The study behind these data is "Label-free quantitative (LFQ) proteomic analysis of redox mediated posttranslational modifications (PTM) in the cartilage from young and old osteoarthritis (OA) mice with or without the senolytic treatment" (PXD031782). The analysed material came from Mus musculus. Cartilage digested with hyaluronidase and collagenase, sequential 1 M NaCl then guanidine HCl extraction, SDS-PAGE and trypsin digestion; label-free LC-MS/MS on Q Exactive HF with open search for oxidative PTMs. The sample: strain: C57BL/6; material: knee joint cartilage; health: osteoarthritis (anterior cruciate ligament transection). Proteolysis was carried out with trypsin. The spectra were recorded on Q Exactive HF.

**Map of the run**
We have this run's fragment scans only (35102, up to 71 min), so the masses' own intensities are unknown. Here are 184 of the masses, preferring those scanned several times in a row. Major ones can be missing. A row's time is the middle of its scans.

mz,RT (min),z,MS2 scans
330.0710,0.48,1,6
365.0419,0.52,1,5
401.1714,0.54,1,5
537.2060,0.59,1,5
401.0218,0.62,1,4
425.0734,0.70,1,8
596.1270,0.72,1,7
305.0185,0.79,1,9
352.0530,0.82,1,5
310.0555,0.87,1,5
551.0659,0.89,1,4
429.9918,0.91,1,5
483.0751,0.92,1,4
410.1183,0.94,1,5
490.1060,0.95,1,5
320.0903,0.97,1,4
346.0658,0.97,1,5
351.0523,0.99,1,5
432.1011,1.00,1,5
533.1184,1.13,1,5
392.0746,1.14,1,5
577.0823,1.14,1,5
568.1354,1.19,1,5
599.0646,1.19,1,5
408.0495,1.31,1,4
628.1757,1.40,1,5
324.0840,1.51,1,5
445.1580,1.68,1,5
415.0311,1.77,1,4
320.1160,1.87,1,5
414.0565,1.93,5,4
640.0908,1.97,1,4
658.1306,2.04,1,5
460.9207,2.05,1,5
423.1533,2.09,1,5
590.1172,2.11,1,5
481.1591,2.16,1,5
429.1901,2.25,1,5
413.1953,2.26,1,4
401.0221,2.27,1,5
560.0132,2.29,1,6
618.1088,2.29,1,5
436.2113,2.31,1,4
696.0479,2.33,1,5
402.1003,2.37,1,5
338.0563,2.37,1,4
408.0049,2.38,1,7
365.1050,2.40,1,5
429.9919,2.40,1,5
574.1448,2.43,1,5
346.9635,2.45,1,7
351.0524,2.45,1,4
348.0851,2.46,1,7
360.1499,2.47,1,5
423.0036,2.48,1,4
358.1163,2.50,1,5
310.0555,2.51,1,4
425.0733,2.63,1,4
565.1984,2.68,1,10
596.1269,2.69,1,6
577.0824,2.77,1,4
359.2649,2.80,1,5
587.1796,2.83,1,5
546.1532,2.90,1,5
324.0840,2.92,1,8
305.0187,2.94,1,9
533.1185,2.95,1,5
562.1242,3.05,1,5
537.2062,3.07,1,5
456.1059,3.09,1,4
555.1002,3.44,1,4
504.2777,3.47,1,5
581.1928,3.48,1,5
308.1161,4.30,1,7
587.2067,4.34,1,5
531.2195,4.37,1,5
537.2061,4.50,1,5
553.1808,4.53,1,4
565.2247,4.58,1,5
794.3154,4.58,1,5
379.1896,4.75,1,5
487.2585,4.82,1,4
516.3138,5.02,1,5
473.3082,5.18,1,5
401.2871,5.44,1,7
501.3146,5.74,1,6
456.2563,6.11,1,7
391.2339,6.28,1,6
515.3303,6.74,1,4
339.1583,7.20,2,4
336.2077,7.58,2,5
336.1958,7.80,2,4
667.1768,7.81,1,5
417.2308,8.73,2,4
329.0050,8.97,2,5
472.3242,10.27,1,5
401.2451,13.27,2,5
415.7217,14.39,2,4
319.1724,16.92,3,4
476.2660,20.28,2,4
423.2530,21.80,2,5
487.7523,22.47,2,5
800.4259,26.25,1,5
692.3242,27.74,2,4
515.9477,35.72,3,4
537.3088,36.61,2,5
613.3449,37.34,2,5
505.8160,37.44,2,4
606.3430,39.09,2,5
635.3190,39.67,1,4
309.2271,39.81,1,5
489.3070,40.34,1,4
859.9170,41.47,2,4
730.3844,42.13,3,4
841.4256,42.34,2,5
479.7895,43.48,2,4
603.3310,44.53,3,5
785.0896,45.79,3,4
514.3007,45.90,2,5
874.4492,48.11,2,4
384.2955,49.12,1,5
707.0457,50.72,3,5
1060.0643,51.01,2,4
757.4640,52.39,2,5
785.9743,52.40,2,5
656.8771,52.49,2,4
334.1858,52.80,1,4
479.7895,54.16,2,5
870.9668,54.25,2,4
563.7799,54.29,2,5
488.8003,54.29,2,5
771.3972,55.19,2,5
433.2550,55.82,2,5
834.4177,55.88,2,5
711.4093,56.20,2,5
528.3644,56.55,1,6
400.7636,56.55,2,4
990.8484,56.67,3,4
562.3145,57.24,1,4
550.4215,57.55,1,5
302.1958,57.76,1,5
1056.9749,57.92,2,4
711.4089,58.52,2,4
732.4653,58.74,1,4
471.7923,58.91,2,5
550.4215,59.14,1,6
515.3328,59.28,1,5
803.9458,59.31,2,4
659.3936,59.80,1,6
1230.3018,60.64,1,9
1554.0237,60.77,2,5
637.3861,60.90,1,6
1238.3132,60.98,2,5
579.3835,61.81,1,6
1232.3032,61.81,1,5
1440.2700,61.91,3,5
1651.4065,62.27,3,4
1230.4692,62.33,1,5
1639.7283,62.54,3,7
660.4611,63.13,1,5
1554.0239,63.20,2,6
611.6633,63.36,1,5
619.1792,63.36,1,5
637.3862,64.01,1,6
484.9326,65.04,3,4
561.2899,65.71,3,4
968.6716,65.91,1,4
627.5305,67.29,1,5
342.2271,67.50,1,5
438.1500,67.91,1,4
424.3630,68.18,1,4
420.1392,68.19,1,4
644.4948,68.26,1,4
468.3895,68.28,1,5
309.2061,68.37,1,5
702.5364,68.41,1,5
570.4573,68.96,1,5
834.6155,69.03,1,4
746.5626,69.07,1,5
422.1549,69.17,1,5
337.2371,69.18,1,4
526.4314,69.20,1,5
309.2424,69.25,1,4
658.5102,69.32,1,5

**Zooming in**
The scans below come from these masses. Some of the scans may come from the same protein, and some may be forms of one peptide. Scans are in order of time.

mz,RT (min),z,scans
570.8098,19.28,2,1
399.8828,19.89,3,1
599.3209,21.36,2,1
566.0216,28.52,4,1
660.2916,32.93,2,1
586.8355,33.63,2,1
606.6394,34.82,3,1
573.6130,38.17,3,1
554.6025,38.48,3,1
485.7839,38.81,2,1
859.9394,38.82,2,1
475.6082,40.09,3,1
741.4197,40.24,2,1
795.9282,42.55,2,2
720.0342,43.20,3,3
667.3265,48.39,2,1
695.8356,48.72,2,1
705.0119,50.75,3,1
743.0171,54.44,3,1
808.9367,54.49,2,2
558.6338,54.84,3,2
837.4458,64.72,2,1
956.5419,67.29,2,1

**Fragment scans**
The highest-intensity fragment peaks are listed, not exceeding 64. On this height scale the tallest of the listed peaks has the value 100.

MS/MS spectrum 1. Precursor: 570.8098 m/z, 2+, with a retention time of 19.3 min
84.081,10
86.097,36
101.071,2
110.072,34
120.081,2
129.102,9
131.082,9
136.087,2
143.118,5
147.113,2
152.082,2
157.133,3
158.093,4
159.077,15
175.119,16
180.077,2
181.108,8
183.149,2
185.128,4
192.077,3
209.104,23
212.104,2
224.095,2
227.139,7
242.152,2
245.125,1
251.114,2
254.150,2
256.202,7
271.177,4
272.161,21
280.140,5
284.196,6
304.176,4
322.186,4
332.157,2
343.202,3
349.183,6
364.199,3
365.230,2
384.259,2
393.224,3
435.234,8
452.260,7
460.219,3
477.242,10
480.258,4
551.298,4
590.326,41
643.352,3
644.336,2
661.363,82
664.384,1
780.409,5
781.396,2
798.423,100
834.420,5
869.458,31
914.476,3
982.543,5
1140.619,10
Interpretation: SALAHALQSSR [confident, 99%]
Protein: Myosin-1 (Myh1, Q5SX40)
Annotated peaks: [(175.119, "y1"), (349.183, "y3"), (477.242, "y4"), (590.326, "y5"), (661.363, "y6"), (798.423, "y7"), (869.458, "y8"), (435.234, "y8++"), (982.543, "y9"), (159.077, "b2"), (272.161, "b3"), (343.202, "b4"), (480.258, "b5"), (551.298, "b6"), (664.384, "b7"), (158.093, "y1-NH3"), (245.125, "y2-NH3"), (332.157, "y3-NH3"), (460.219, "y4-NH3"), (643.352, "y6-H2O"), (644.336, "y6-NH3"), (780.409, "y7-H2O"), (781.396, "y7-NH3"), (254.150, "b3-H2O"), (131.082, "a2"), (452.260, "a5"), (1140.619, "precursor"), (157.133, "int AL-CO"), (181.108, "int AH-CO"), (185.128, "int AL"), (209.104, "int AH"), (242.152, "int LQ"), (280.140, "int AHA"), (322.186, "int LAH"), (393.224, "int ALAH"), (86.097, "imm(L/I)"), (101.071, "imm(Q)"), (110.072, "imm(H)")]

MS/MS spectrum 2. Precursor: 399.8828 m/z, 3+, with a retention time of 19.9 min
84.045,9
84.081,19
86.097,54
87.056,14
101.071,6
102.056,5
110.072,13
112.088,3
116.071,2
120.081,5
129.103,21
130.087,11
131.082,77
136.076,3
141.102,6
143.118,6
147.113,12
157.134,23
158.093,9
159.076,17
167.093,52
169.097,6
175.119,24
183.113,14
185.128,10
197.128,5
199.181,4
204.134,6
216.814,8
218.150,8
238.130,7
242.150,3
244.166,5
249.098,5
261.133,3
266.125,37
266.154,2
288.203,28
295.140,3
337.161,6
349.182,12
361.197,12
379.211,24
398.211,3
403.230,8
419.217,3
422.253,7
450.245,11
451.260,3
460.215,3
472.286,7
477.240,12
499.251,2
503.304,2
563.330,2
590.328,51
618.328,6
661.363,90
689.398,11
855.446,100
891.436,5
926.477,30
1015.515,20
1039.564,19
Against scan 1, the neutral mass is about 57.02 Da heavier. Shared peaks include scan 1's b2, y1, y3, y4, y5 and y6. Moved by the same mass: scan 1's y7 to 855.446, y8 to 926.477, y9 to 1039.564.
Interpretation: SALAH(cam)ALQSSR [fairly confident, 90%]
Protein: Myosin-1 (Myh1, Q5SX40)
Annotated peaks: [(175.119, "y1"), (349.182, "y3"), (477.240, "y4"), (590.328, "y5"), (661.363, "y6"), (855.446, "y7"), (926.477, "y8"), (1039.564, "y9"), (159.076, "b2"), (361.197, "b7++"), (158.093, "y1-NH3"), (460.215, "y4-NH3"), (419.217, "y7-H2O++"), (131.082, "a2"), (244.166, "a3"), (157.134, "int AL-CO"), (185.128, "int AL"), (238.130, "int AH(cam)-CO"), (242.150, "int LQ"), (266.125, "int AH(cam)"), (337.161, "int AH(cam)A"), (379.211, "int LAH(cam)"), (450.245, "int ALAH(cam)"), (84.045, "imm(Q-NH3)"), (86.097, "imm(L/I)"), (101.071, "imm(Q)"), (110.072, "imm(H)"), (112.088, "imm(R-NH3)")]

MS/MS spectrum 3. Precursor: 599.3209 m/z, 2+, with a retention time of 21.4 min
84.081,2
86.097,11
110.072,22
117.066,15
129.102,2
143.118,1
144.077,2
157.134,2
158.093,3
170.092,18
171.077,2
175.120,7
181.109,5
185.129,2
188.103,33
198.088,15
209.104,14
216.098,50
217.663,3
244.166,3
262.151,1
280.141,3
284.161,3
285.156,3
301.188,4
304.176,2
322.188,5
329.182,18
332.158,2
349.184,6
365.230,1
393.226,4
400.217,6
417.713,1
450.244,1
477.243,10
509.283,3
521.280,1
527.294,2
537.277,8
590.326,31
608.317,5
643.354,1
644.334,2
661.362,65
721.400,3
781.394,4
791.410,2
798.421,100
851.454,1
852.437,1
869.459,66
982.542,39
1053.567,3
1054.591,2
The same neutral mass as scan 2, in a different charge state. A modification may sit on another residue here, which would move the fragments between the two sites. Shared peaks include that scan's y1, y3, y4, y5 and y6.
Interpretation: (cam)-SALAHALQSSR [fairly confident, 90%]
Protein: Myosin-1 (Myh1, Q5SX40)
Annotated peaks: [(175.120, "y1"), (262.151, "y2"), (349.184, "y3"), (477.243, "y4"), (590.326, "y5"), (661.362, "y6"), (798.421, "y7"), (869.459, "y8"), (982.542, "y9"), (527.294, "y10++"), (216.098, "b2"), (329.182, "b3"), (400.217, "b4"), (537.277, "b5"), (608.317, "b6"), (721.400, "b7"), (158.093, "y1-NH3"), (332.158, "y3-NH3"), (643.354, "y6-H2O"), (644.334, "y6-NH3"), (781.394, "y7-NH3"), (851.454, "y8-H2O"), (852.437, "y8-NH3"), (198.088, "b2-H2O"), (117.066, "a1"), (188.103, "a2"), (301.188, "a3"), (509.283, "a5"), (157.134, "int AL-CO"), (181.109, "int AH-CO"), (185.129, "int AL"), (209.104, "int AH"), (280.141, "int AHA"), (322.188, "int LAH"), (393.226, "int ALAH"), (450.244, "int HALQ"), (86.097, "imm(L/I)"), (110.072, "imm(H)")]

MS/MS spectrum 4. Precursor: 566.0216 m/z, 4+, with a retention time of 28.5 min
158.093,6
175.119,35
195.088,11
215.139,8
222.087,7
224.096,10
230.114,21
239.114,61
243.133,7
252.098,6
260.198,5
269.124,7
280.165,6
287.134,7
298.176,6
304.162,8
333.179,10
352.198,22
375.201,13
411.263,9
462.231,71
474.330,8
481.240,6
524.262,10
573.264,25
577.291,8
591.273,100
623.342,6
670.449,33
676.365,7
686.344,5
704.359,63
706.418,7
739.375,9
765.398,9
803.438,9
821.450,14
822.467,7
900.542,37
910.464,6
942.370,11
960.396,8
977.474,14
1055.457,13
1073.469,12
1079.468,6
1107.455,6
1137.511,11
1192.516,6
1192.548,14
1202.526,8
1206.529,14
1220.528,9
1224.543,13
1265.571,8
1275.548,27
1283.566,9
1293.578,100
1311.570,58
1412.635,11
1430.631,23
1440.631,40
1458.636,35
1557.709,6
Interpretation: THIEQRPDC(cam)SSFVIESAER [confident, 99%]
Protein: Myosin-binding protein C, fast-type (Mybpc2, Q5XKE0)
Annotated peaks: [(175.119, "y1"), (304.162, "y2"), (375.201, "y3"), (462.231, "y4"), (591.273, "y5"), (704.359, "y6"), (239.114, "b2"), (352.198, "b3"), (481.240, "b4"), (765.398, "b6"), (977.474, "b8"), (1137.511, "b9"), (1224.543, "b10"), (1311.570, "b11"), (1458.636, "b12"), (1557.709, "b13"), (158.093, "y1-NH3"), (287.134, "y2-NH3"), (573.264, "y5-H2O"), (686.344, "y6-H2O"), (1206.529, "b10-H2O"), (1293.578, "b11-H2O"), (1440.631, "b12-H2O"), (215.139, "int IE-CO"), (243.133, "int IE")]

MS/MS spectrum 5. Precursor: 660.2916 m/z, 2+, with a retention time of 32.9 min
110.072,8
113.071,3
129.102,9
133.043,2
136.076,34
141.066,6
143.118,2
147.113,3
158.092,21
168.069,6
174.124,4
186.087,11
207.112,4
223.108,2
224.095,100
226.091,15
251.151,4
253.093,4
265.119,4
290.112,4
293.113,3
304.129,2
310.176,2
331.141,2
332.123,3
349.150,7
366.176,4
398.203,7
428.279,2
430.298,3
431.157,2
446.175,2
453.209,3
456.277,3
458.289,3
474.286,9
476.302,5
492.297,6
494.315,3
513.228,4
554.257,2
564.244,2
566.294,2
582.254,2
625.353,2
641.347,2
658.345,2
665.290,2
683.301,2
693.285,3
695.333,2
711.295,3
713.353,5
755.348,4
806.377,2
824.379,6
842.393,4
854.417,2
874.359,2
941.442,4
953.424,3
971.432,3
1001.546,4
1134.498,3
Interpretation: NAYEESLDHLE [confident, 99%]
Protein: Myosin-1 (Myh1, Q5SX40) (or a close relative)
Annotated peaks: [(398.203, "y3"), (513.228, "y4"), (713.353, "y6"), (842.393, "y7"), (971.432, "y8"), (1134.498, "y9"), (186.087, "b2"), (349.150, "b3"), (695.333, "y6-H2O"), (824.379, "y7-H2O"), (953.424, "y8-H2O"), (331.141, "b3-H2O"), (332.123, "b3-NH3"), (158.092, "a2"), (366.176, "int LDH"), (453.209, "int SLDH"), (110.072, "imm(H)"), (136.076, "imm(Y)")]

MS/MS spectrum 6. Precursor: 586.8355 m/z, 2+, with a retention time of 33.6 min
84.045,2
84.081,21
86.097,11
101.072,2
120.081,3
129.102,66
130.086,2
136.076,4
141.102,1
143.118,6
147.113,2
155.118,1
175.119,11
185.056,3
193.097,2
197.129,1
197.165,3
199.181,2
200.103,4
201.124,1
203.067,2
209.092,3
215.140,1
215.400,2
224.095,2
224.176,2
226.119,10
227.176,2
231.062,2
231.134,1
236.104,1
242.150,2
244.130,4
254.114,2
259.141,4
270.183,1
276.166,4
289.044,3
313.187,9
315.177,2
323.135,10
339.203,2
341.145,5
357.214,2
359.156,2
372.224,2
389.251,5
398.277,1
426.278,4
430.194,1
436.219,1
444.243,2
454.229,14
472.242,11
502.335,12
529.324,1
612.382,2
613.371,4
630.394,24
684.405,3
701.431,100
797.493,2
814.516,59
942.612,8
Interpretation: DDKLAQLITR [confident, 99%]
Protein: Myosin-1 (Myh1, Q5SX40) (or a close relative)
Annotated peaks: [(175.119, "y1"), (276.166, "y2"), (389.251, "y3"), (502.335, "y4"), (630.394, "y5"), (701.431, "y6"), (814.516, "y7"), (942.612, "y8"), (529.324, "y9++"), (231.062, "b2"), (359.156, "b3"), (472.242, "b4"), (259.141, "y2-NH3"), (372.224, "y3-NH3"), (612.382, "y5-H2O"), (613.371, "y5-NH3"), (684.405, "y6-NH3"), (797.493, "y7-NH3"), (341.145, "b3-H2O"), (454.229, "b4-H2O"), (203.067, "a2"), (444.243, "a4"), (197.129, "int IT-H2O"), (199.181, "int LI-CO"), (200.103, "int AQ"), (215.140, "int IT"), (227.176, "int LI"), (242.150, "int QL"), (244.130, "int DK"), (313.187, "int LAQ"), (357.214, "int DKL"), (84.045, "imm(Q-NH3)"), (84.081, "imm(K-NH3)"), (86.097, "imm(L/I)"), (101.072, "imm(Q)")]

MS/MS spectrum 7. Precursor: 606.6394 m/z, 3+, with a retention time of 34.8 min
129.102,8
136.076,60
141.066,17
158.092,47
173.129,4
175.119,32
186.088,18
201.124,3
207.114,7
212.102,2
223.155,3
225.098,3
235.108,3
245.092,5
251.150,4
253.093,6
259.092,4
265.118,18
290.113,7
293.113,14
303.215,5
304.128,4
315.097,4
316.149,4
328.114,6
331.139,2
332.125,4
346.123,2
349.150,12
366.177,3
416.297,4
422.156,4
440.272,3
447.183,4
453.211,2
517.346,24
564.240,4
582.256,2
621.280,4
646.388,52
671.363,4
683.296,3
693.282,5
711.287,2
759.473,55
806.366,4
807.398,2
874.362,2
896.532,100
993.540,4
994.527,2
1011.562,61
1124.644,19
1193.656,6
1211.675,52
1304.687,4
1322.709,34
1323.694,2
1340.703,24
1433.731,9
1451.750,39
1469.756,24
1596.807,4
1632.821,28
Relative to scan 5, the neutral mass is about 498.33 Da heavier. Shared peaks include scan 5's b2 and b3. Shifted by that mass: scan 5's y3 to 896.532 (y7 here), y4 to 1011.562 (y8 here), y6 to 1211.675 (y10 here), y8 to 1469.756 (y12 here), y9 to 1632.821 (y13 here).
Interpretation: NAYEESLDHLETLKR [confident, 99%]
Protein: Myosin-1 (Myh1, Q5SX40)
Annotated peaks: [(175.119, "y1"), (303.215, "y2"), (416.297, "y3"), (517.346, "y4"), (646.388, "y5"), (759.473, "y6"), (896.532, "y7"), (1011.562, "y8"), (1124.644, "y9"), (1211.675, "y10"), (1469.756, "y12"), (1632.821, "y13"), (186.088, "b2"), (349.150, "b3"), (993.540, "y8-H2O"), (994.527, "y8-NH3"), (1193.656, "y10-H2O"), (1322.709, "y11-H2O"), (1323.694, "y11-NH3"), (1451.750, "y12-H2O"), (331.139, "b3-H2O"), (332.125, "b3-NH3"), (158.092, "a2"), (173.129, "int SL-CO"), (201.124, "int SL"), (207.114, "int AY-CO"), (223.155, "int HL-CO"), (225.098, "int DH-CO"), (235.108, "int AY"), (251.150, "int HL"), (253.093, "int DH"), (259.092, "int EE"), (265.118, "int YE-CO"), (293.113, "int YE"), (316.149, "int SLD"), (328.114, "int EES-H2O"), (346.123, "int EES"), (366.177, "int LDH"), (422.156, "int YEE"), (453.211, "int SLDH"), (136.076, "imm(Y)")]

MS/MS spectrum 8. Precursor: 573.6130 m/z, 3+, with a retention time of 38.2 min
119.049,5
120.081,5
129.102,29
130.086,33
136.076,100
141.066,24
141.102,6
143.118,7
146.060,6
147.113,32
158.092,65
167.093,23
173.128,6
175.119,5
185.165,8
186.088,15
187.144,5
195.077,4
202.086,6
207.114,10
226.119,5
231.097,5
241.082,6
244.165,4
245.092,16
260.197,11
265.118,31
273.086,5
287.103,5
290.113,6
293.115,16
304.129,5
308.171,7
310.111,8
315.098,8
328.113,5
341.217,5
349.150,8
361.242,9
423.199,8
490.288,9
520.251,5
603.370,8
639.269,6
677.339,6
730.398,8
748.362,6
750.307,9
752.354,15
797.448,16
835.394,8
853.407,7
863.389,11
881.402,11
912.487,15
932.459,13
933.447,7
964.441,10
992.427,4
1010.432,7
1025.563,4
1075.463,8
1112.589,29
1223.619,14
Against scan 7, this peptide measures about 99.08 Da lighter. Recurring here: that scan's b2 and b3. Moved by the same mass: that scan's y7 to 797.448 (y6 here), y8 to 912.487 (y7 here), y9 to 1025.563 (y8 here), y10 to 1112.589 (y9 here).
Interpretation: NAYEESLDH(cam)LETLK [fairly confident, 90%]
Protein: Myosin-1 (Myh1, Q5SX40)
Annotated peaks: [(147.113, "y1"), (260.197, "y2"), (361.242, "y3"), (490.288, "y4"), (603.370, "y5"), (797.448, "y6"), (912.487, "y7"), (1025.563, "y8"), (1112.589, "y9"), (186.088, "b2"), (349.150, "b3"), (129.102, "y1-H2O"), (130.086, "y1-NH3"), (1223.619, "y10-H2O"), (677.339, "y11-NH3++"), (158.092, "a2"), (231.097, "int ET"), (265.118, "int YE-CO"), (293.115, "int YE"), (308.171, "int H(cam)L"), (423.199, "int LDH(cam)"), (136.076, "imm(Y)")]

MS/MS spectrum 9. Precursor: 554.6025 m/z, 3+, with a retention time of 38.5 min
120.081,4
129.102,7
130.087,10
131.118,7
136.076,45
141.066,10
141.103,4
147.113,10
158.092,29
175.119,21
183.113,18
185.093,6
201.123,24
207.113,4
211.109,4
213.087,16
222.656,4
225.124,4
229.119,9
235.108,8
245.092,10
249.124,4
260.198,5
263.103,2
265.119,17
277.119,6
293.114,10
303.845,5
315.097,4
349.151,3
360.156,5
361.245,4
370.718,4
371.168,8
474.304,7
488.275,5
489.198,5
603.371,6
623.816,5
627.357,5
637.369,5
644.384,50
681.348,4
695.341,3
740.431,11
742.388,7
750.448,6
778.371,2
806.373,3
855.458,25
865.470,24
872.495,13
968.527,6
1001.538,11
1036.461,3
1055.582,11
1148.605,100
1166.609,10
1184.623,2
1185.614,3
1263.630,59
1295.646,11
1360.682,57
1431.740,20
Compared with scan 8, this peptide measures about 57.03 Da lighter. Recurring here: scan 8's b3, y1, y2, y3 and y5. Shifted by that mass: scan 8's y6 to 740.431, y7 to 855.458.
Interpretation: NAYEESLDHLETLK [fairly confident, 90%]
Protein: Myosin-1 (Myh1, Q5SX40)
Annotated peaks: [(147.113, "y1"), (260.198, "y2"), (361.245, "y3"), (603.371, "y5"), (740.431, "y6"), (370.718, "y6++"), (855.458, "y7"), (1055.582, "y9"), (1184.623, "y10"), (349.151, "b3"), (129.102, "y1-H2O"), (130.087, "y1-NH3"), (1166.609, "y10-H2O"), (1295.646, "y11-H2O"), (158.092, "a2"), (136.076, "imm(Y)")]

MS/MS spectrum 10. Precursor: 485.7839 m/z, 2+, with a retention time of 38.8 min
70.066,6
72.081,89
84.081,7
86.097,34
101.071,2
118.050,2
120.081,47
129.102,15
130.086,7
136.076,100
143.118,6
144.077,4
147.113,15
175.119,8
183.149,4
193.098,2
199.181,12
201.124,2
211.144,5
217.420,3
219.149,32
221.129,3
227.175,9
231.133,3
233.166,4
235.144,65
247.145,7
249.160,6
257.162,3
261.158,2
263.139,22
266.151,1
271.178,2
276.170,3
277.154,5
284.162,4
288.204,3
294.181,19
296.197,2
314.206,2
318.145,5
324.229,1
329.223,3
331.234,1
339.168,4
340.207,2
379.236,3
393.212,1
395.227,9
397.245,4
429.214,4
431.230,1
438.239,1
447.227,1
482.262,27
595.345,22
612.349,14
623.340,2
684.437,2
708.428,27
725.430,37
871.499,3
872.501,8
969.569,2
Interpretation: VYLISTFK [confident, 99%]
Protein: Thrombospondin-4 (Thbs4, Q9Z1T2)
Annotated peaks: [(147.113, "y1"), (294.181, "y2"), (395.227, "y3"), (482.262, "y4"), (595.345, "y5"), (708.428, "y6"), (871.499, "y7"), (263.139, "b2"), (129.102, "y1-H2O"), (130.086, "y1-NH3"), (276.170, "y2-H2O"), (277.154, "y2-NH3"), (235.144, "a2"), (199.181, "int LI-CO"), (201.124, "int IS"), (227.175, "int LI"), (296.197, "int LIS-H2O"), (314.206, "int LIS"), (72.081, "imm(V)"), (84.081, "imm(K-NH3)"), (86.097, "imm(L/I)"), (120.081, "imm(F)"), (136.076, "imm(Y)")]

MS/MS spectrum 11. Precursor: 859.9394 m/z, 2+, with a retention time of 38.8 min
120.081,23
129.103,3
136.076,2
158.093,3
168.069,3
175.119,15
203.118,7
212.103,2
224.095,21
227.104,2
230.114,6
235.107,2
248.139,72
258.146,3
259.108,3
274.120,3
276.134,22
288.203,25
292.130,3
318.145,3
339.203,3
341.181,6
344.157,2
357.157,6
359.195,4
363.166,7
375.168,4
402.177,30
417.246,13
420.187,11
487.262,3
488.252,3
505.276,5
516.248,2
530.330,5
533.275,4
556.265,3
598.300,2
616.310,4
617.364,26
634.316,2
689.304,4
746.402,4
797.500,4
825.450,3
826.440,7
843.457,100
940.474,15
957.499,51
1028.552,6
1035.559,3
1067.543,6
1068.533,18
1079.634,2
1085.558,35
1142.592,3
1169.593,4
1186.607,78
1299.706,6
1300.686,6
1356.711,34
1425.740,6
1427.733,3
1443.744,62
Interpretation: (cam)-AFSGLTQNPESIELR [tentative, 50%]
Protein: Thrombospondin-4 (Thbs4, Q9Z1T2), if the peptide is right
Annotated peaks: [(175.119, "y1"), (288.203, "y2"), (417.246, "y3"), (530.330, "y4"), (617.364, "y5"), (746.402, "y6"), (843.457, "y7"), (957.499, "y8"), (1085.558, "y9"), (1186.607, "y10"), (1356.711, "y12"), (1443.744, "y13"), (276.134, "b2"), (363.166, "b3"), (420.187, "b4"), (533.275, "b5"), (634.316, "b6"), (158.093, "y1-NH3"), (825.450, "y7-H2O"), (940.474, "y8-NH3"), (1067.543, "y9-H2O"), (1068.533, "y9-NH3"), (1425.740, "y13-H2O"), (402.177, "b4-H2O"), (616.310, "b6-H2O"), (248.139, "a2"), (505.276, "a5"), (212.103, "int NP"), (227.104, "int PE"), (230.114, "int TQ"), (235.107, "int FS"), (258.146, "int SGL"), (274.120, "int FSG-H2O"), (292.130, "int FSG"), (344.157, "int TQN"), (359.195, "int SGLT"), (556.265, "int PESIE"), (120.081, "imm(F)")]

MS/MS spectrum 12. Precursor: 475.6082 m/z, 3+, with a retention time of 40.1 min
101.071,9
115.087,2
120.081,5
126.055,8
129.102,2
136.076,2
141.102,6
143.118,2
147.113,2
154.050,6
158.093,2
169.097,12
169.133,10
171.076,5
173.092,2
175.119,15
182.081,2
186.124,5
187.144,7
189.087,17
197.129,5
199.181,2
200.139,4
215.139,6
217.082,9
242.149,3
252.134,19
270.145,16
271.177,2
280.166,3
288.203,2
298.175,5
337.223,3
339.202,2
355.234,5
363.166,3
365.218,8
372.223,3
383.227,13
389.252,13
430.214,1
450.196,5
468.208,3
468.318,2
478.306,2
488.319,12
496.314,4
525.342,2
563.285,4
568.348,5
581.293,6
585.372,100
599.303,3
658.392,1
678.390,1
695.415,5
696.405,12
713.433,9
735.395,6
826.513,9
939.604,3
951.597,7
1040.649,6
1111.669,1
Interpretation: SEPATLLQPVTIR [confident, 99%]
Protein: Myosin-binding protein C, fast-type (Mybpc2, Q5XKE0)
Annotated peaks: [(175.119, "y1"), (288.203, "y2"), (389.252, "y3"), (488.319, "y4"), (585.372, "y5"), (713.433, "y6"), (826.513, "y7"), (939.604, "y8"), (1040.649, "y9"), (217.082, "b2"), (599.303, "b6"), (158.093, "y1-NH3"), (271.177, "y2-NH3"), (372.223, "y3-NH3"), (186.124, "y3-H2O++"), (568.348, "y5-NH3"), (695.415, "y6-H2O"), (696.405, "y6-NH3"), (468.208, "b5-H2O"), (581.293, "b6-H2O"), (189.087, "a2"), (141.102, "int PA-CO"), (169.097, "int PA"), (169.133, "int PV-CO"), (173.092, "int AT"), (187.144, "int TL-CO"), (197.129, "int PV"), (215.139, "int TL"), (242.149, "int LQ"), (252.134, "int PAT-H2O"), (270.145, "int PAT"), (280.166, "int PVT-H2O"), (298.175, "int PVT"), (339.202, "int LQP"), (355.234, "int LLQ"), (383.227, "int PATL"), (496.314, "int PATLL"), (101.071, "imm(Q)")]

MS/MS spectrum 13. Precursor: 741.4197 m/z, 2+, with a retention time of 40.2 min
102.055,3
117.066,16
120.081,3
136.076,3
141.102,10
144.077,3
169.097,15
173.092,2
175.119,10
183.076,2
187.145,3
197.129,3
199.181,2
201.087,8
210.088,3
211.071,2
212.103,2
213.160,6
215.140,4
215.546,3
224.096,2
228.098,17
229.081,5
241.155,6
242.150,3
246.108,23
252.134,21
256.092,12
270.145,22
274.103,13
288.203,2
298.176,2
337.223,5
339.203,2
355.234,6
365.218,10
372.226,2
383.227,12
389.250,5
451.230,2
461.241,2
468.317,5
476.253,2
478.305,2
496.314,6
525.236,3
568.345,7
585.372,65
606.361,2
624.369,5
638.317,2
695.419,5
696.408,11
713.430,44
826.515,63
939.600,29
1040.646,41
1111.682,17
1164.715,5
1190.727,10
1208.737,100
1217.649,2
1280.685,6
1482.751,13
Compared with scan 12, the neutral mass is about 57.02 Da heavier. Recurring here: that scan's y1, y2, y3, y5, y6, y7, y8 and y9. Shifted by that mass: that scan's b2 to 274.103.
Interpretation: (cam)-SEPATLLQPVTIR [leaning, 70%]
Protein: Myosin-binding protein C, fast-type (Mybpc2, Q5XKE0), if the peptide is right
Annotated peaks: [(175.119, "y1"), (288.203, "y2"), (389.250, "y3"), (585.372, "y5"), (713.430, "y6"), (826.515, "y7"), (939.600, "y8"), (1040.646, "y9"), (1111.682, "y10"), (1208.737, "y11"), (274.103, "b2"), (372.226, "y3-NH3"), (568.345, "y5-NH3"), (695.419, "y6-H2O"), (696.408, "y6-NH3"), (1190.727, "y11-H2O"), (256.092, "b2-H2O"), (525.236, "b5-H2O"), (638.317, "b6-H2O"), (117.066, "a1"), (246.108, "a2"), (141.102, "int PA-CO"), (169.097, "int PA"), (173.092, "int AT"), (187.145, "int TL-CO"), (197.129, "int PV"), (215.140, "int TL"), (242.150, "int LQ"), (252.134, "int PAT-H2O"), (270.145, "int PAT"), (298.176, "int PVT"), (339.203, "int LQP"), (355.234, "int LLQ"), (383.227, "int PATL"), (496.314, "int PATLL"), (624.369, "int PATLLQ"), (102.055, "imm(E)")]

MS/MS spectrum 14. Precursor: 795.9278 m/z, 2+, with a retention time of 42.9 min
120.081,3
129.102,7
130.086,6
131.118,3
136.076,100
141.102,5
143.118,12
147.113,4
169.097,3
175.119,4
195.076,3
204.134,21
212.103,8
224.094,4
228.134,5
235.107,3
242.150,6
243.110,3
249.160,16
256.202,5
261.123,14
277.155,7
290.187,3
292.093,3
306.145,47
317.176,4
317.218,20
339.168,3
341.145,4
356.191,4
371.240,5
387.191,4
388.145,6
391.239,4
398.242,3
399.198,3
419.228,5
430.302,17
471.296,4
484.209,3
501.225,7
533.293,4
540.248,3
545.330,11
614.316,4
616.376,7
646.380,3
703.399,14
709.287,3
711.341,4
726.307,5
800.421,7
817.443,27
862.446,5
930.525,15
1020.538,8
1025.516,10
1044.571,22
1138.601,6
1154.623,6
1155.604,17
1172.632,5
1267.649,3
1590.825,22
Interpretation: unassigned

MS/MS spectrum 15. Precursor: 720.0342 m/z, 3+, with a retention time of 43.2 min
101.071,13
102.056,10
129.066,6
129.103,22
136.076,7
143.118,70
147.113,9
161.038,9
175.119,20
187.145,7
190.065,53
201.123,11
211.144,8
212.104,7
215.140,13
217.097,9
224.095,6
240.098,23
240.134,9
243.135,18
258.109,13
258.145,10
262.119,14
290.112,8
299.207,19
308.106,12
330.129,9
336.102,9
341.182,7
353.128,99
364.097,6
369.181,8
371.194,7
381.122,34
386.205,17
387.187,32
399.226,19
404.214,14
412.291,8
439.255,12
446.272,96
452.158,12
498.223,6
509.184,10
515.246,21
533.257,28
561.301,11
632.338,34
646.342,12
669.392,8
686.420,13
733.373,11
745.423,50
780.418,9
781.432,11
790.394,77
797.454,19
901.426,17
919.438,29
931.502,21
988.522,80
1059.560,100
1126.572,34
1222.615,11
Interpretation: (cam)-IKLEQQVDDLEGSLEQEK [leaning, 70%]
Protein: Myosin-1 (Myh1, Q5SX40) (or a close relative), if the peptide is right
Annotated peaks: [(147.113, "y1"), (404.214, "y3"), (533.257, "y4"), (646.342, "y5"), (733.373, "y6"), (790.394, "y7"), (919.438, "y8"), (299.207, "b2"), (412.291, "b3"), (669.392, "b5"), (797.454, "b6"), (399.226, "b6++"), (1126.572, "b9"), (129.103, "y1-H2O"), (258.145, "y2-H2O"), (386.205, "y3-H2O"), (387.187, "y3-NH3"), (515.246, "y4-H2O"), (901.426, "y8-H2O"), (780.418, "b6-NH3"), (143.118, "a1"), (330.129, "int VDD"), (371.194, "int LEQ"), (101.071, "imm(Q)"), (102.056, "imm(E)")]

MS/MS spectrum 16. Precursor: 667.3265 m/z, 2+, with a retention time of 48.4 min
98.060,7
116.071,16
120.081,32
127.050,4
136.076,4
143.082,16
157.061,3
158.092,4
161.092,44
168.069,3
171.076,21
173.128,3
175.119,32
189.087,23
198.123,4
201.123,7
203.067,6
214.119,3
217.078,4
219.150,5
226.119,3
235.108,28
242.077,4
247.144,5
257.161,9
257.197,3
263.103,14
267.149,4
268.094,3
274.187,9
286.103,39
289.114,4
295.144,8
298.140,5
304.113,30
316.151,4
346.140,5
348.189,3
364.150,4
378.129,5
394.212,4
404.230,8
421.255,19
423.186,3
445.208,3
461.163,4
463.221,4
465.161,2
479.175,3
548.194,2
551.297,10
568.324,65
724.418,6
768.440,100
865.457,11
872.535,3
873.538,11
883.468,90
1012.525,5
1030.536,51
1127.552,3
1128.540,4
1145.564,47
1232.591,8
Interpretation: TSDFDTVFFVR [confident, 99%]
Protein: Myosin-binding protein C, fast-type (Mybpc2, Q5XKE0)
Annotated peaks: [(175.119, "y1"), (274.187, "y2"), (421.255, "y3"), (568.324, "y4"), (768.440, "y6"), (883.468, "y7"), (1030.536, "y8"), (1145.564, "y9"), (1232.591, "y10"), (189.087, "b2"), (304.113, "b3"), (158.092, "y1-NH3"), (257.161, "y2-NH3"), (404.230, "y3-NH3"), (551.297, "y4-NH3"), (865.457, "y7-H2O"), (1012.525, "y8-H2O"), (1127.552, "y9-H2O"), (1128.540, "y9-NH3"), (171.076, "b2-H2O"), (286.103, "b3-H2O"), (548.194, "b5-H2O"), (161.092, "a2"), (173.128, "int TV-CO"), (201.123, "int TV"), (203.067, "int SD"), (219.150, "int VF-CO"), (235.108, "int DF-CO"), (247.144, "int VF"), (263.103, "int DF"), (267.149, "int FF-CO"), (295.144, "int FF"), (298.140, "int DTV-H2O"), (316.151, "int DTV"), (346.140, "int FDT-H2O"), (348.189, "int TVF"), (364.150, "int FDT"), (378.129, "int DFD"), (394.212, "int VFF"), (463.221, "int FDTV"), (465.161, "int SDFD"), (479.175, "int DFDT"), (120.081, "imm(F)")]

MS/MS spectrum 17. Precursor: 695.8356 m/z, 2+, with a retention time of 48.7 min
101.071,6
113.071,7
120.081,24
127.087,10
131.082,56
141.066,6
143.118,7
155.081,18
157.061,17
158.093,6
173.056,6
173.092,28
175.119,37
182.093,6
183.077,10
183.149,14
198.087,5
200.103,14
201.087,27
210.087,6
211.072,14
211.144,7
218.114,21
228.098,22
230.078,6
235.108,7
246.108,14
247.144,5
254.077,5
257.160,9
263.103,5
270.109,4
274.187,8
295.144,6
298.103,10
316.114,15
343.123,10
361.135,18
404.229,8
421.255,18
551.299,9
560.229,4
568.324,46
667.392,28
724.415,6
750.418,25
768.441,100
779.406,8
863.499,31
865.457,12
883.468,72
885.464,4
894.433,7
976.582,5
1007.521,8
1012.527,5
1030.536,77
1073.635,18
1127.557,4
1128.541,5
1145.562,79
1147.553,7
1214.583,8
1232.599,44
Against scan 16, the neutral mass is about 57.02 Da heavier. The peaks in common include that scan's y2, y3, y4, y6, y7, y8, y9 and y10. Shifted by that mass: that scan's b2 to 246.108, b3 to 361.135.
Interpretation: (cam)-TSDFDTVFFVR [leaning, 80%]
Protein: Myosin-binding protein C, fast-type (Mybpc2, Q5XKE0), if the peptide is right
Annotated peaks: [(175.119, "y1"), (274.187, "y2"), (421.255, "y3"), (568.324, "y4"), (667.392, "y5"), (768.441, "y6"), (883.468, "y7"), (1030.536, "y8"), (1145.562, "y9"), (1232.599, "y10"), (246.108, "b2"), (361.135, "b3"), (158.093, "y1-NH3"), (257.160, "y2-NH3"), (404.229, "y3-NH3"), (551.299, "y4-NH3"), (865.457, "y7-H2O"), (1012.527, "y8-H2O"), (1127.557, "y9-H2O"), (1128.541, "y9-NH3"), (1214.583, "y10-H2O"), (228.098, "b2-H2O"), (343.123, "b3-H2O"), (131.082, "a1"), (218.114, "a2"), (235.108, "int DF-CO"), (247.144, "int VF"), (263.103, "int DF"), (295.144, "int FF"), (120.081, "imm(F)")]

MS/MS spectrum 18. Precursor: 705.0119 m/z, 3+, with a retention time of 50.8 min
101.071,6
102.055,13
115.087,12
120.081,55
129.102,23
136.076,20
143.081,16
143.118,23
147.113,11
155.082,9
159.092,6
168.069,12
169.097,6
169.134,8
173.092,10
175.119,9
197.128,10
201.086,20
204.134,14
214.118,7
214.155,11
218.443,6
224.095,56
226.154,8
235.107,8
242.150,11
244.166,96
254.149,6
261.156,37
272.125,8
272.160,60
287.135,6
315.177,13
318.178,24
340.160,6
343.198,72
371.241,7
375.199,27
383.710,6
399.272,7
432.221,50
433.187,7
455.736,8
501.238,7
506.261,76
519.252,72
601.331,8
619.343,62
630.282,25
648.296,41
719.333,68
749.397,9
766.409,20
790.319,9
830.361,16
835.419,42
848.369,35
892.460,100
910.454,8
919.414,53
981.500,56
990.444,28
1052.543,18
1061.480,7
Interpretation: (cam)-TLAYLFSGAAAAAEAESGGGGGK [leaning, 70%]
Protein: Myosin-1 (Myh1, Q5SX40), if the peptide is right
Annotated peaks: [(147.113, "y1"), (204.134, "y2"), (261.156, "y3"), (318.178, "y4"), (375.199, "y5"), (432.221, "y6"), (519.252, "y7"), (648.296, "y8"), (719.333, "y9"), (848.369, "y10"), (919.414, "y11"), (990.444, "y12"), (1061.480, "y13"), (272.160, "b2"), (343.198, "b3"), (506.261, "b4"), (619.343, "b5"), (766.409, "b6"), (981.500, "b9"), (1052.543, "b10"), (129.102, "y1-H2O"), (501.238, "y7-H2O"), (630.282, "y8-H2O"), (830.361, "y10-H2O"), (254.149, "b2-H2O"), (601.331, "b5-H2O"), (892.460, "b8-H2O"), (244.166, "a2"), (115.087, "int AA-CO"), (143.081, "int AA"), (173.092, "int AE-CO"), (201.086, "int AE"), (214.118, "int AAA"), (235.107, "int AY"), (272.125, "int AAE"), (287.135, "int SGAA"), (102.055, "imm(E)"), (120.081, "imm(F)"), (136.076, "imm(Y)")]

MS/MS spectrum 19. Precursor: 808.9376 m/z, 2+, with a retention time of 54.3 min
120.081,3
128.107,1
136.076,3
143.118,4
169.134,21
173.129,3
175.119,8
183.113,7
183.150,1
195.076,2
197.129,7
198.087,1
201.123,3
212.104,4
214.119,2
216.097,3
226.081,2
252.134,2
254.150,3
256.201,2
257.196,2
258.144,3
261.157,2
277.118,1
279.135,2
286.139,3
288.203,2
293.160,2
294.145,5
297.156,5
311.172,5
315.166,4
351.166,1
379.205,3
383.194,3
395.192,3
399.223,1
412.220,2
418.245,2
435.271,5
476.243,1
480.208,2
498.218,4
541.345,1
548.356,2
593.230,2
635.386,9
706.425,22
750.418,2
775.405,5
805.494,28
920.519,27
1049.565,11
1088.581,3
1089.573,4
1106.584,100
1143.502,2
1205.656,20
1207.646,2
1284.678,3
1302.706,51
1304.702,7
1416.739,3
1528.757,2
Interpretation: VTNPVGEDVASIFLR [confident, 99%]
Protein: Myosin-binding protein C, fast-type (Mybpc2, Q5XKE0)
Annotated peaks: [(175.119, "y1"), (288.203, "y2"), (435.271, "y3"), (548.356, "y4"), (635.386, "y5"), (706.425, "y6"), (805.494, "y7"), (920.519, "y8"), (1049.565, "y9"), (1106.584, "y10"), (1205.656, "y11"), (1302.706, "y12"), (1416.739, "y13"), (201.123, "b2"), (315.166, "b3"), (412.220, "b4"), (418.245, "y3-NH3"), (1088.581, "y10-H2O"), (183.113, "b2-H2O"), (297.156, "b3-H2O"), (395.192, "b4-NH3"), (173.129, "a2"), (169.134, "int PV-CO"), (197.129, "int PV"), (198.087, "int TN-H2O"), (212.104, "int NP"), (216.097, "int TN"), (254.150, "int PVG"), (258.144, "int VAS"), (261.157, "int IF"), (286.139, "int VGE"), (311.172, "int NPV"), (383.194, "int PVGE"), (498.218, "int PVGED"), (120.081, "imm(F)")]

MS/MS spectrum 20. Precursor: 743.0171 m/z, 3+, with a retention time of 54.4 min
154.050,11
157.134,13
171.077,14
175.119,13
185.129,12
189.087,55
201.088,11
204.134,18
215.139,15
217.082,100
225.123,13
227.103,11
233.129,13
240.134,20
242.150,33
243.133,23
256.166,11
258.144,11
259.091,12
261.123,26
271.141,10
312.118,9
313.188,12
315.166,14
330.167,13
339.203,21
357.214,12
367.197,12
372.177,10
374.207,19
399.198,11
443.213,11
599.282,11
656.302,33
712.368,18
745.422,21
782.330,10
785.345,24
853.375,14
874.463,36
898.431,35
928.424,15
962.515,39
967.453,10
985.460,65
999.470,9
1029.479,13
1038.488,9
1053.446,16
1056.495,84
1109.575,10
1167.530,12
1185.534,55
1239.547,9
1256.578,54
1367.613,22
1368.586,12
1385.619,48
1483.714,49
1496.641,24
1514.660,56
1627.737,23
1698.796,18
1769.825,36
Interpretation: SELQAALEEAEASLEH(cam)EEGK [leaning, 65%] or SELQAALEEAEASLEHE(cam)EGK [doubtful, 5%]
The peaks do not settle the modification site.
Protein: Myosin-1 (Myh1, Q5SX40), if the peptide is right
Annotated peaks, taking the likeliest candidate: [(204.134, "y2"), (656.302, "y5"), (785.345, "y6"), (898.431, "y7"), (985.460, "y8"), (1056.495, "y9"), (1185.534, "y10"), (1256.578, "y11"), (1385.619, "y12"), (1514.660, "y13"), (1627.737, "y14"), (1698.796, "y15"), (1769.825, "y16"), (217.082, "b2"), (330.167, "b3"), (315.166, "y3-H2O"), (967.453, "y8-H2O"), (1038.488, "y9-H2O"), (1167.530, "y10-H2O"), (1239.547, "y11-NH3"), (1367.613, "y12-H2O"), (1368.586, "y12-NH3"), (1496.641, "y13-H2O"), (189.087, "a2"), (157.134, "int AL-CO"), (185.129, "int AL"), (201.088, "int EA"), (215.139, "int EL-CO"), (225.123, "int EL-H2O"), (242.150, "int LQ"), (243.133, "int EL"), (256.166, "int AAL"), (259.091, "int EE"), (271.141, "int QAA"), (313.188, "int LQA"), (372.177, "int LEE"), (443.213, "int ALEE")]

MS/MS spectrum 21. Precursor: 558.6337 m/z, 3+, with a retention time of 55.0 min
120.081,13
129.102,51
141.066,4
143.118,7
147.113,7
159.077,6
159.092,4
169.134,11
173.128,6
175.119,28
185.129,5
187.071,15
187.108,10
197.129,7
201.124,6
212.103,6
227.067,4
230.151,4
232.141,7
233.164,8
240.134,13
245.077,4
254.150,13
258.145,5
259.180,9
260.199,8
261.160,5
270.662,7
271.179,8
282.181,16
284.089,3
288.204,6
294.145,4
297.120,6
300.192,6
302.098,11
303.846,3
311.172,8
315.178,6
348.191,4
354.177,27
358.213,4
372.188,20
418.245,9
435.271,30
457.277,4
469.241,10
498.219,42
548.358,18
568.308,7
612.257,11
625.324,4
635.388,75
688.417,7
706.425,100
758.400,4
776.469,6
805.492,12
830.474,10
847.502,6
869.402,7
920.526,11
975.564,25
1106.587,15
Compared with scan 19, the neutral mass is about 57.02 Da heavier. Recurring here: that scan's y2, y3, y4, y5, y6, y7, y8 and y10. Moved by the same mass: that scan's b2 to 258.145, b3 to 372.188, b4 to 469.241.
Interpretation: (cam)-VTNPVGEDVASIFLR [leaning, 75%]
Protein: Myosin-binding protein C, fast-type (Mybpc2, Q5XKE0), if the peptide is right
Annotated peaks: [(175.119, "y1"), (288.204, "y2"), (435.271, "y3"), (548.358, "y4"), (635.388, "y5"), (706.425, "y6"), (805.492, "y7"), (920.526, "y8"), (1106.587, "y10"), (258.145, "b2"), (372.188, "b3"), (469.241, "b4"), (568.308, "b5"), (869.402, "b8"), (271.179, "y2-NH3"), (418.245, "y3-NH3"), (688.417, "y6-H2O"), (240.134, "b2-H2O"), (354.177, "b3-H2O"), (129.102, "a1"), (230.151, "a2"), (141.066, "int AS-H2O"), (159.077, "int AS"), (169.134, "int PV-CO"), (173.128, "int SI-CO"), (187.071, "int GE"), (197.129, "int PV"), (201.124, "int SI"), (212.103, "int NP"), (227.067, "int ED-H2O"), (233.164, "int IF-CO"), (245.077, "int ED"), (254.150, "int PVG"), (261.160, "int IF"), (284.089, "int GED-H2O"), (302.098, "int GED"), (311.172, "int NPV"), (348.191, "int SIF"), (498.219, "int PVGED"), (120.081, "imm(F)")]

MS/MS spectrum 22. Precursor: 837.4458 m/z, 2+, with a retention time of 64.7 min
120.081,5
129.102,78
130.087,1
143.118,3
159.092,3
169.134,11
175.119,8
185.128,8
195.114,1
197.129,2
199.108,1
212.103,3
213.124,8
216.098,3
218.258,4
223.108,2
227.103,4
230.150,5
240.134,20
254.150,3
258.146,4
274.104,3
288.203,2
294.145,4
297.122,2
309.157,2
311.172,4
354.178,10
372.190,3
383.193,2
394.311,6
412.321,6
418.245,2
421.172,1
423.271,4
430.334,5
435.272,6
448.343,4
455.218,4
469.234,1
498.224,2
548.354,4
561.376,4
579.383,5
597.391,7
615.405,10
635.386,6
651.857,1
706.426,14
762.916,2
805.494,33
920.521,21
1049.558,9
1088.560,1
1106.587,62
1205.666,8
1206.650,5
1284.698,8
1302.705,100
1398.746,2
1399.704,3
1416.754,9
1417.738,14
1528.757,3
Compared with scan 19, the neutral mass is about 57.02 Da heavier. The peaks in common include scan 19's y5, y6, y7, y8, y9, y10, y12 and y13. Moved by the same mass: that scan's b2 to 258.146, b3 to 372.190.
Interpretation: (cam)-VTNPVGEDVASIFLR [leaning, 70%]
Protein: Myosin-binding protein C, fast-type (Mybpc2, Q5XKE0), if the peptide is right
Annotated peaks: [(175.119, "y1"), (288.203, "y2"), (435.272, "y3"), (548.354, "y4"), (635.386, "y5"), (706.426, "y6"), (805.494, "y7"), (920.521, "y8"), (1049.558, "y9"), (1106.587, "y10"), (1302.705, "y12"), (651.857, "y12++"), (1416.754, "y13"), (258.146, "b2"), (372.190, "b3"), (418.245, "y3-NH3"), (1284.698, "y12-H2O"), (1398.746, "y13-H2O"), (240.134, "b2-H2O"), (354.178, "b3-H2O"), (129.102, "a1"), (230.150, "a2"), (169.134, "int PV-CO"), (197.129, "int PV"), (212.103, "int NP"), (216.098, "int TN"), (254.150, "int PVG"), (311.172, "int NPV"), (383.193, "int PVGE"), (498.224, "int PVGED"), (120.081, "imm(F)")]

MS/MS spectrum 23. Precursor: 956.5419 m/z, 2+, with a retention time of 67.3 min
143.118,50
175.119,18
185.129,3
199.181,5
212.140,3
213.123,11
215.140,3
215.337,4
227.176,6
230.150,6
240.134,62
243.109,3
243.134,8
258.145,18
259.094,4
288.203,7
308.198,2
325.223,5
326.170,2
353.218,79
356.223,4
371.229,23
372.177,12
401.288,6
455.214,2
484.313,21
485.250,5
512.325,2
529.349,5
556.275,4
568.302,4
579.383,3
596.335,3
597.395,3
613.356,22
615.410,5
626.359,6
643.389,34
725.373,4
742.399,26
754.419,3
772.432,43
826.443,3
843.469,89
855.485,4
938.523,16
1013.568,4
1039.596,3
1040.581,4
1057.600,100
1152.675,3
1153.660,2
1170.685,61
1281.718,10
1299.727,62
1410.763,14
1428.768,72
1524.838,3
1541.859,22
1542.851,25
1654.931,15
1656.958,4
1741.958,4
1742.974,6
Interpretation: (cam)-LSLLEELTLAENQLLR [fairly confident, 85%]
Protein: Mimecan (Ogn, Q62000)
Annotated peaks: [(175.119, "y1"), (288.203, "y2"), (401.288, "y3"), (529.349, "y4"), (643.389, "y5"), (772.432, "y6"), (843.469, "y7"), (1057.600, "y9"), (1170.685, "y10"), (1299.727, "y11"), (1428.768, "y12"), (1541.859, "y13"), (1654.931, "y14"), (1741.958, "y15"), (258.145, "b2"), (371.229, "b3"), (484.313, "b4"), (613.356, "b5"), (742.399, "b6"), (855.485, "b7"), (626.359, "y5-NH3"), (754.419, "y6-H2O"), (826.443, "y7-NH3"), (1039.596, "y9-H2O"), (1040.581, "y9-NH3"), (1152.675, "y10-H2O"), (1153.660, "y10-NH3"), (1281.718, "y11-H2O"), (1410.763, "y12-H2O"), (1524.838, "y13-NH3"), (240.134, "b2-H2O"), (353.218, "b3-H2O"), (938.523, "b8-H2O"), (143.118, "a1"), (230.150, "a2"), (185.129, "int LA"), (199.181, "int LL-CO"), (215.140, "int LT"), (227.176, "int LL"), (243.109, "int NQ"), (243.134, "int LE"), (259.094, "int EE"), (372.177, "int LEE"), (1542.851, "y13 M+1"), (1742.974, "y15 M+1")]

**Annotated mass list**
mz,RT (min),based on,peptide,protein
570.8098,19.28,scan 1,SALAHALQSSR,Myh1
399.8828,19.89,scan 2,SALAH(cam)ALQSSR,Myh1
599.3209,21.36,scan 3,(cam)-SALAHALQSSR,Myh1
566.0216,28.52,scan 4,THIEQRPDC(cam)SSFVIESAER,Mybpc2
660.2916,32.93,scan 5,NAYEESLDHLE,Myh1 (or a close relative)
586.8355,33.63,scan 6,DDKLAQLITR,Myh1 (or a close relative)
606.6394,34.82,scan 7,NAYEESLDHLETLKR,Myh1
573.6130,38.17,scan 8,NAYEESLDH(cam)LETLK,Myh1
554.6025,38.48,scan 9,NAYEESLDHLETLK,Myh1
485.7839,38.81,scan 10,VYLISTFK,Thbs4
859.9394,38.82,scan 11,(cam)-AFSGLTQNPESIELR (uncertain),"Thbs4, if the peptide is right"
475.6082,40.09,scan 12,SEPATLLQPVTIR,Mybpc2
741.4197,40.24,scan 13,(cam)-SEPATLLQPVTIR (uncertain),"Mybpc2, if the peptide is right"
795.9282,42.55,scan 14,not assigned,-
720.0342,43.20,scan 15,(cam)-IKLEQQVDDLEGSLEQEK (uncertain),"Myh1 (or a close relative), if the peptide is right"
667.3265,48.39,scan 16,TSDFDTVFFVR,Mybpc2
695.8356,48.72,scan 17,(cam)-TSDFDTVFFVR (uncertain),"Mybpc2, if the peptide is right"
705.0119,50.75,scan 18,(cam)-TLAYLFSGAAAAAEAESGGGGGK (uncertain),"Myh1, if the peptide is right"
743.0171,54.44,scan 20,SELQAALEEAEASLEH(cam)EEGK (uncertain),"Myh1, if the peptide is right"
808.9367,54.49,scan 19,VTNPVGEDVASIFLR,Mybpc2
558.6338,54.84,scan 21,(cam)-VTNPVGEDVASIFLR (uncertain),"Mybpc2, if the peptide is right"
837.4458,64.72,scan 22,(cam)-VTNPVGEDVASIFLR (uncertain),"Mybpc2, if the peptide is right"
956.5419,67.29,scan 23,(cam)-LSLLEELTLAENQLLR,Ogn

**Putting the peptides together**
- Scans 1, 2, 3, 5, 6, 7, 8 and 9: 5 peptides of Myosin-1 (Myh1, Q5SX40). These scans cover residues 785-794, 1334-1344 and 1493-1507 of its 1942 residues. 2 of the peptides could also come from a close relative. Scans 15, 18 and 20 may belong here too.
- Scans 4, 12, 16 and 19: 4 peptides of Myosin-binding protein C, fast-type (Mybpc2, Q5XKE0). These scans cover residues 587-605, 615-629, 815-827 and 885-895 of its 1136 residues. Scans 13, 17, 21 and 22 may belong here too.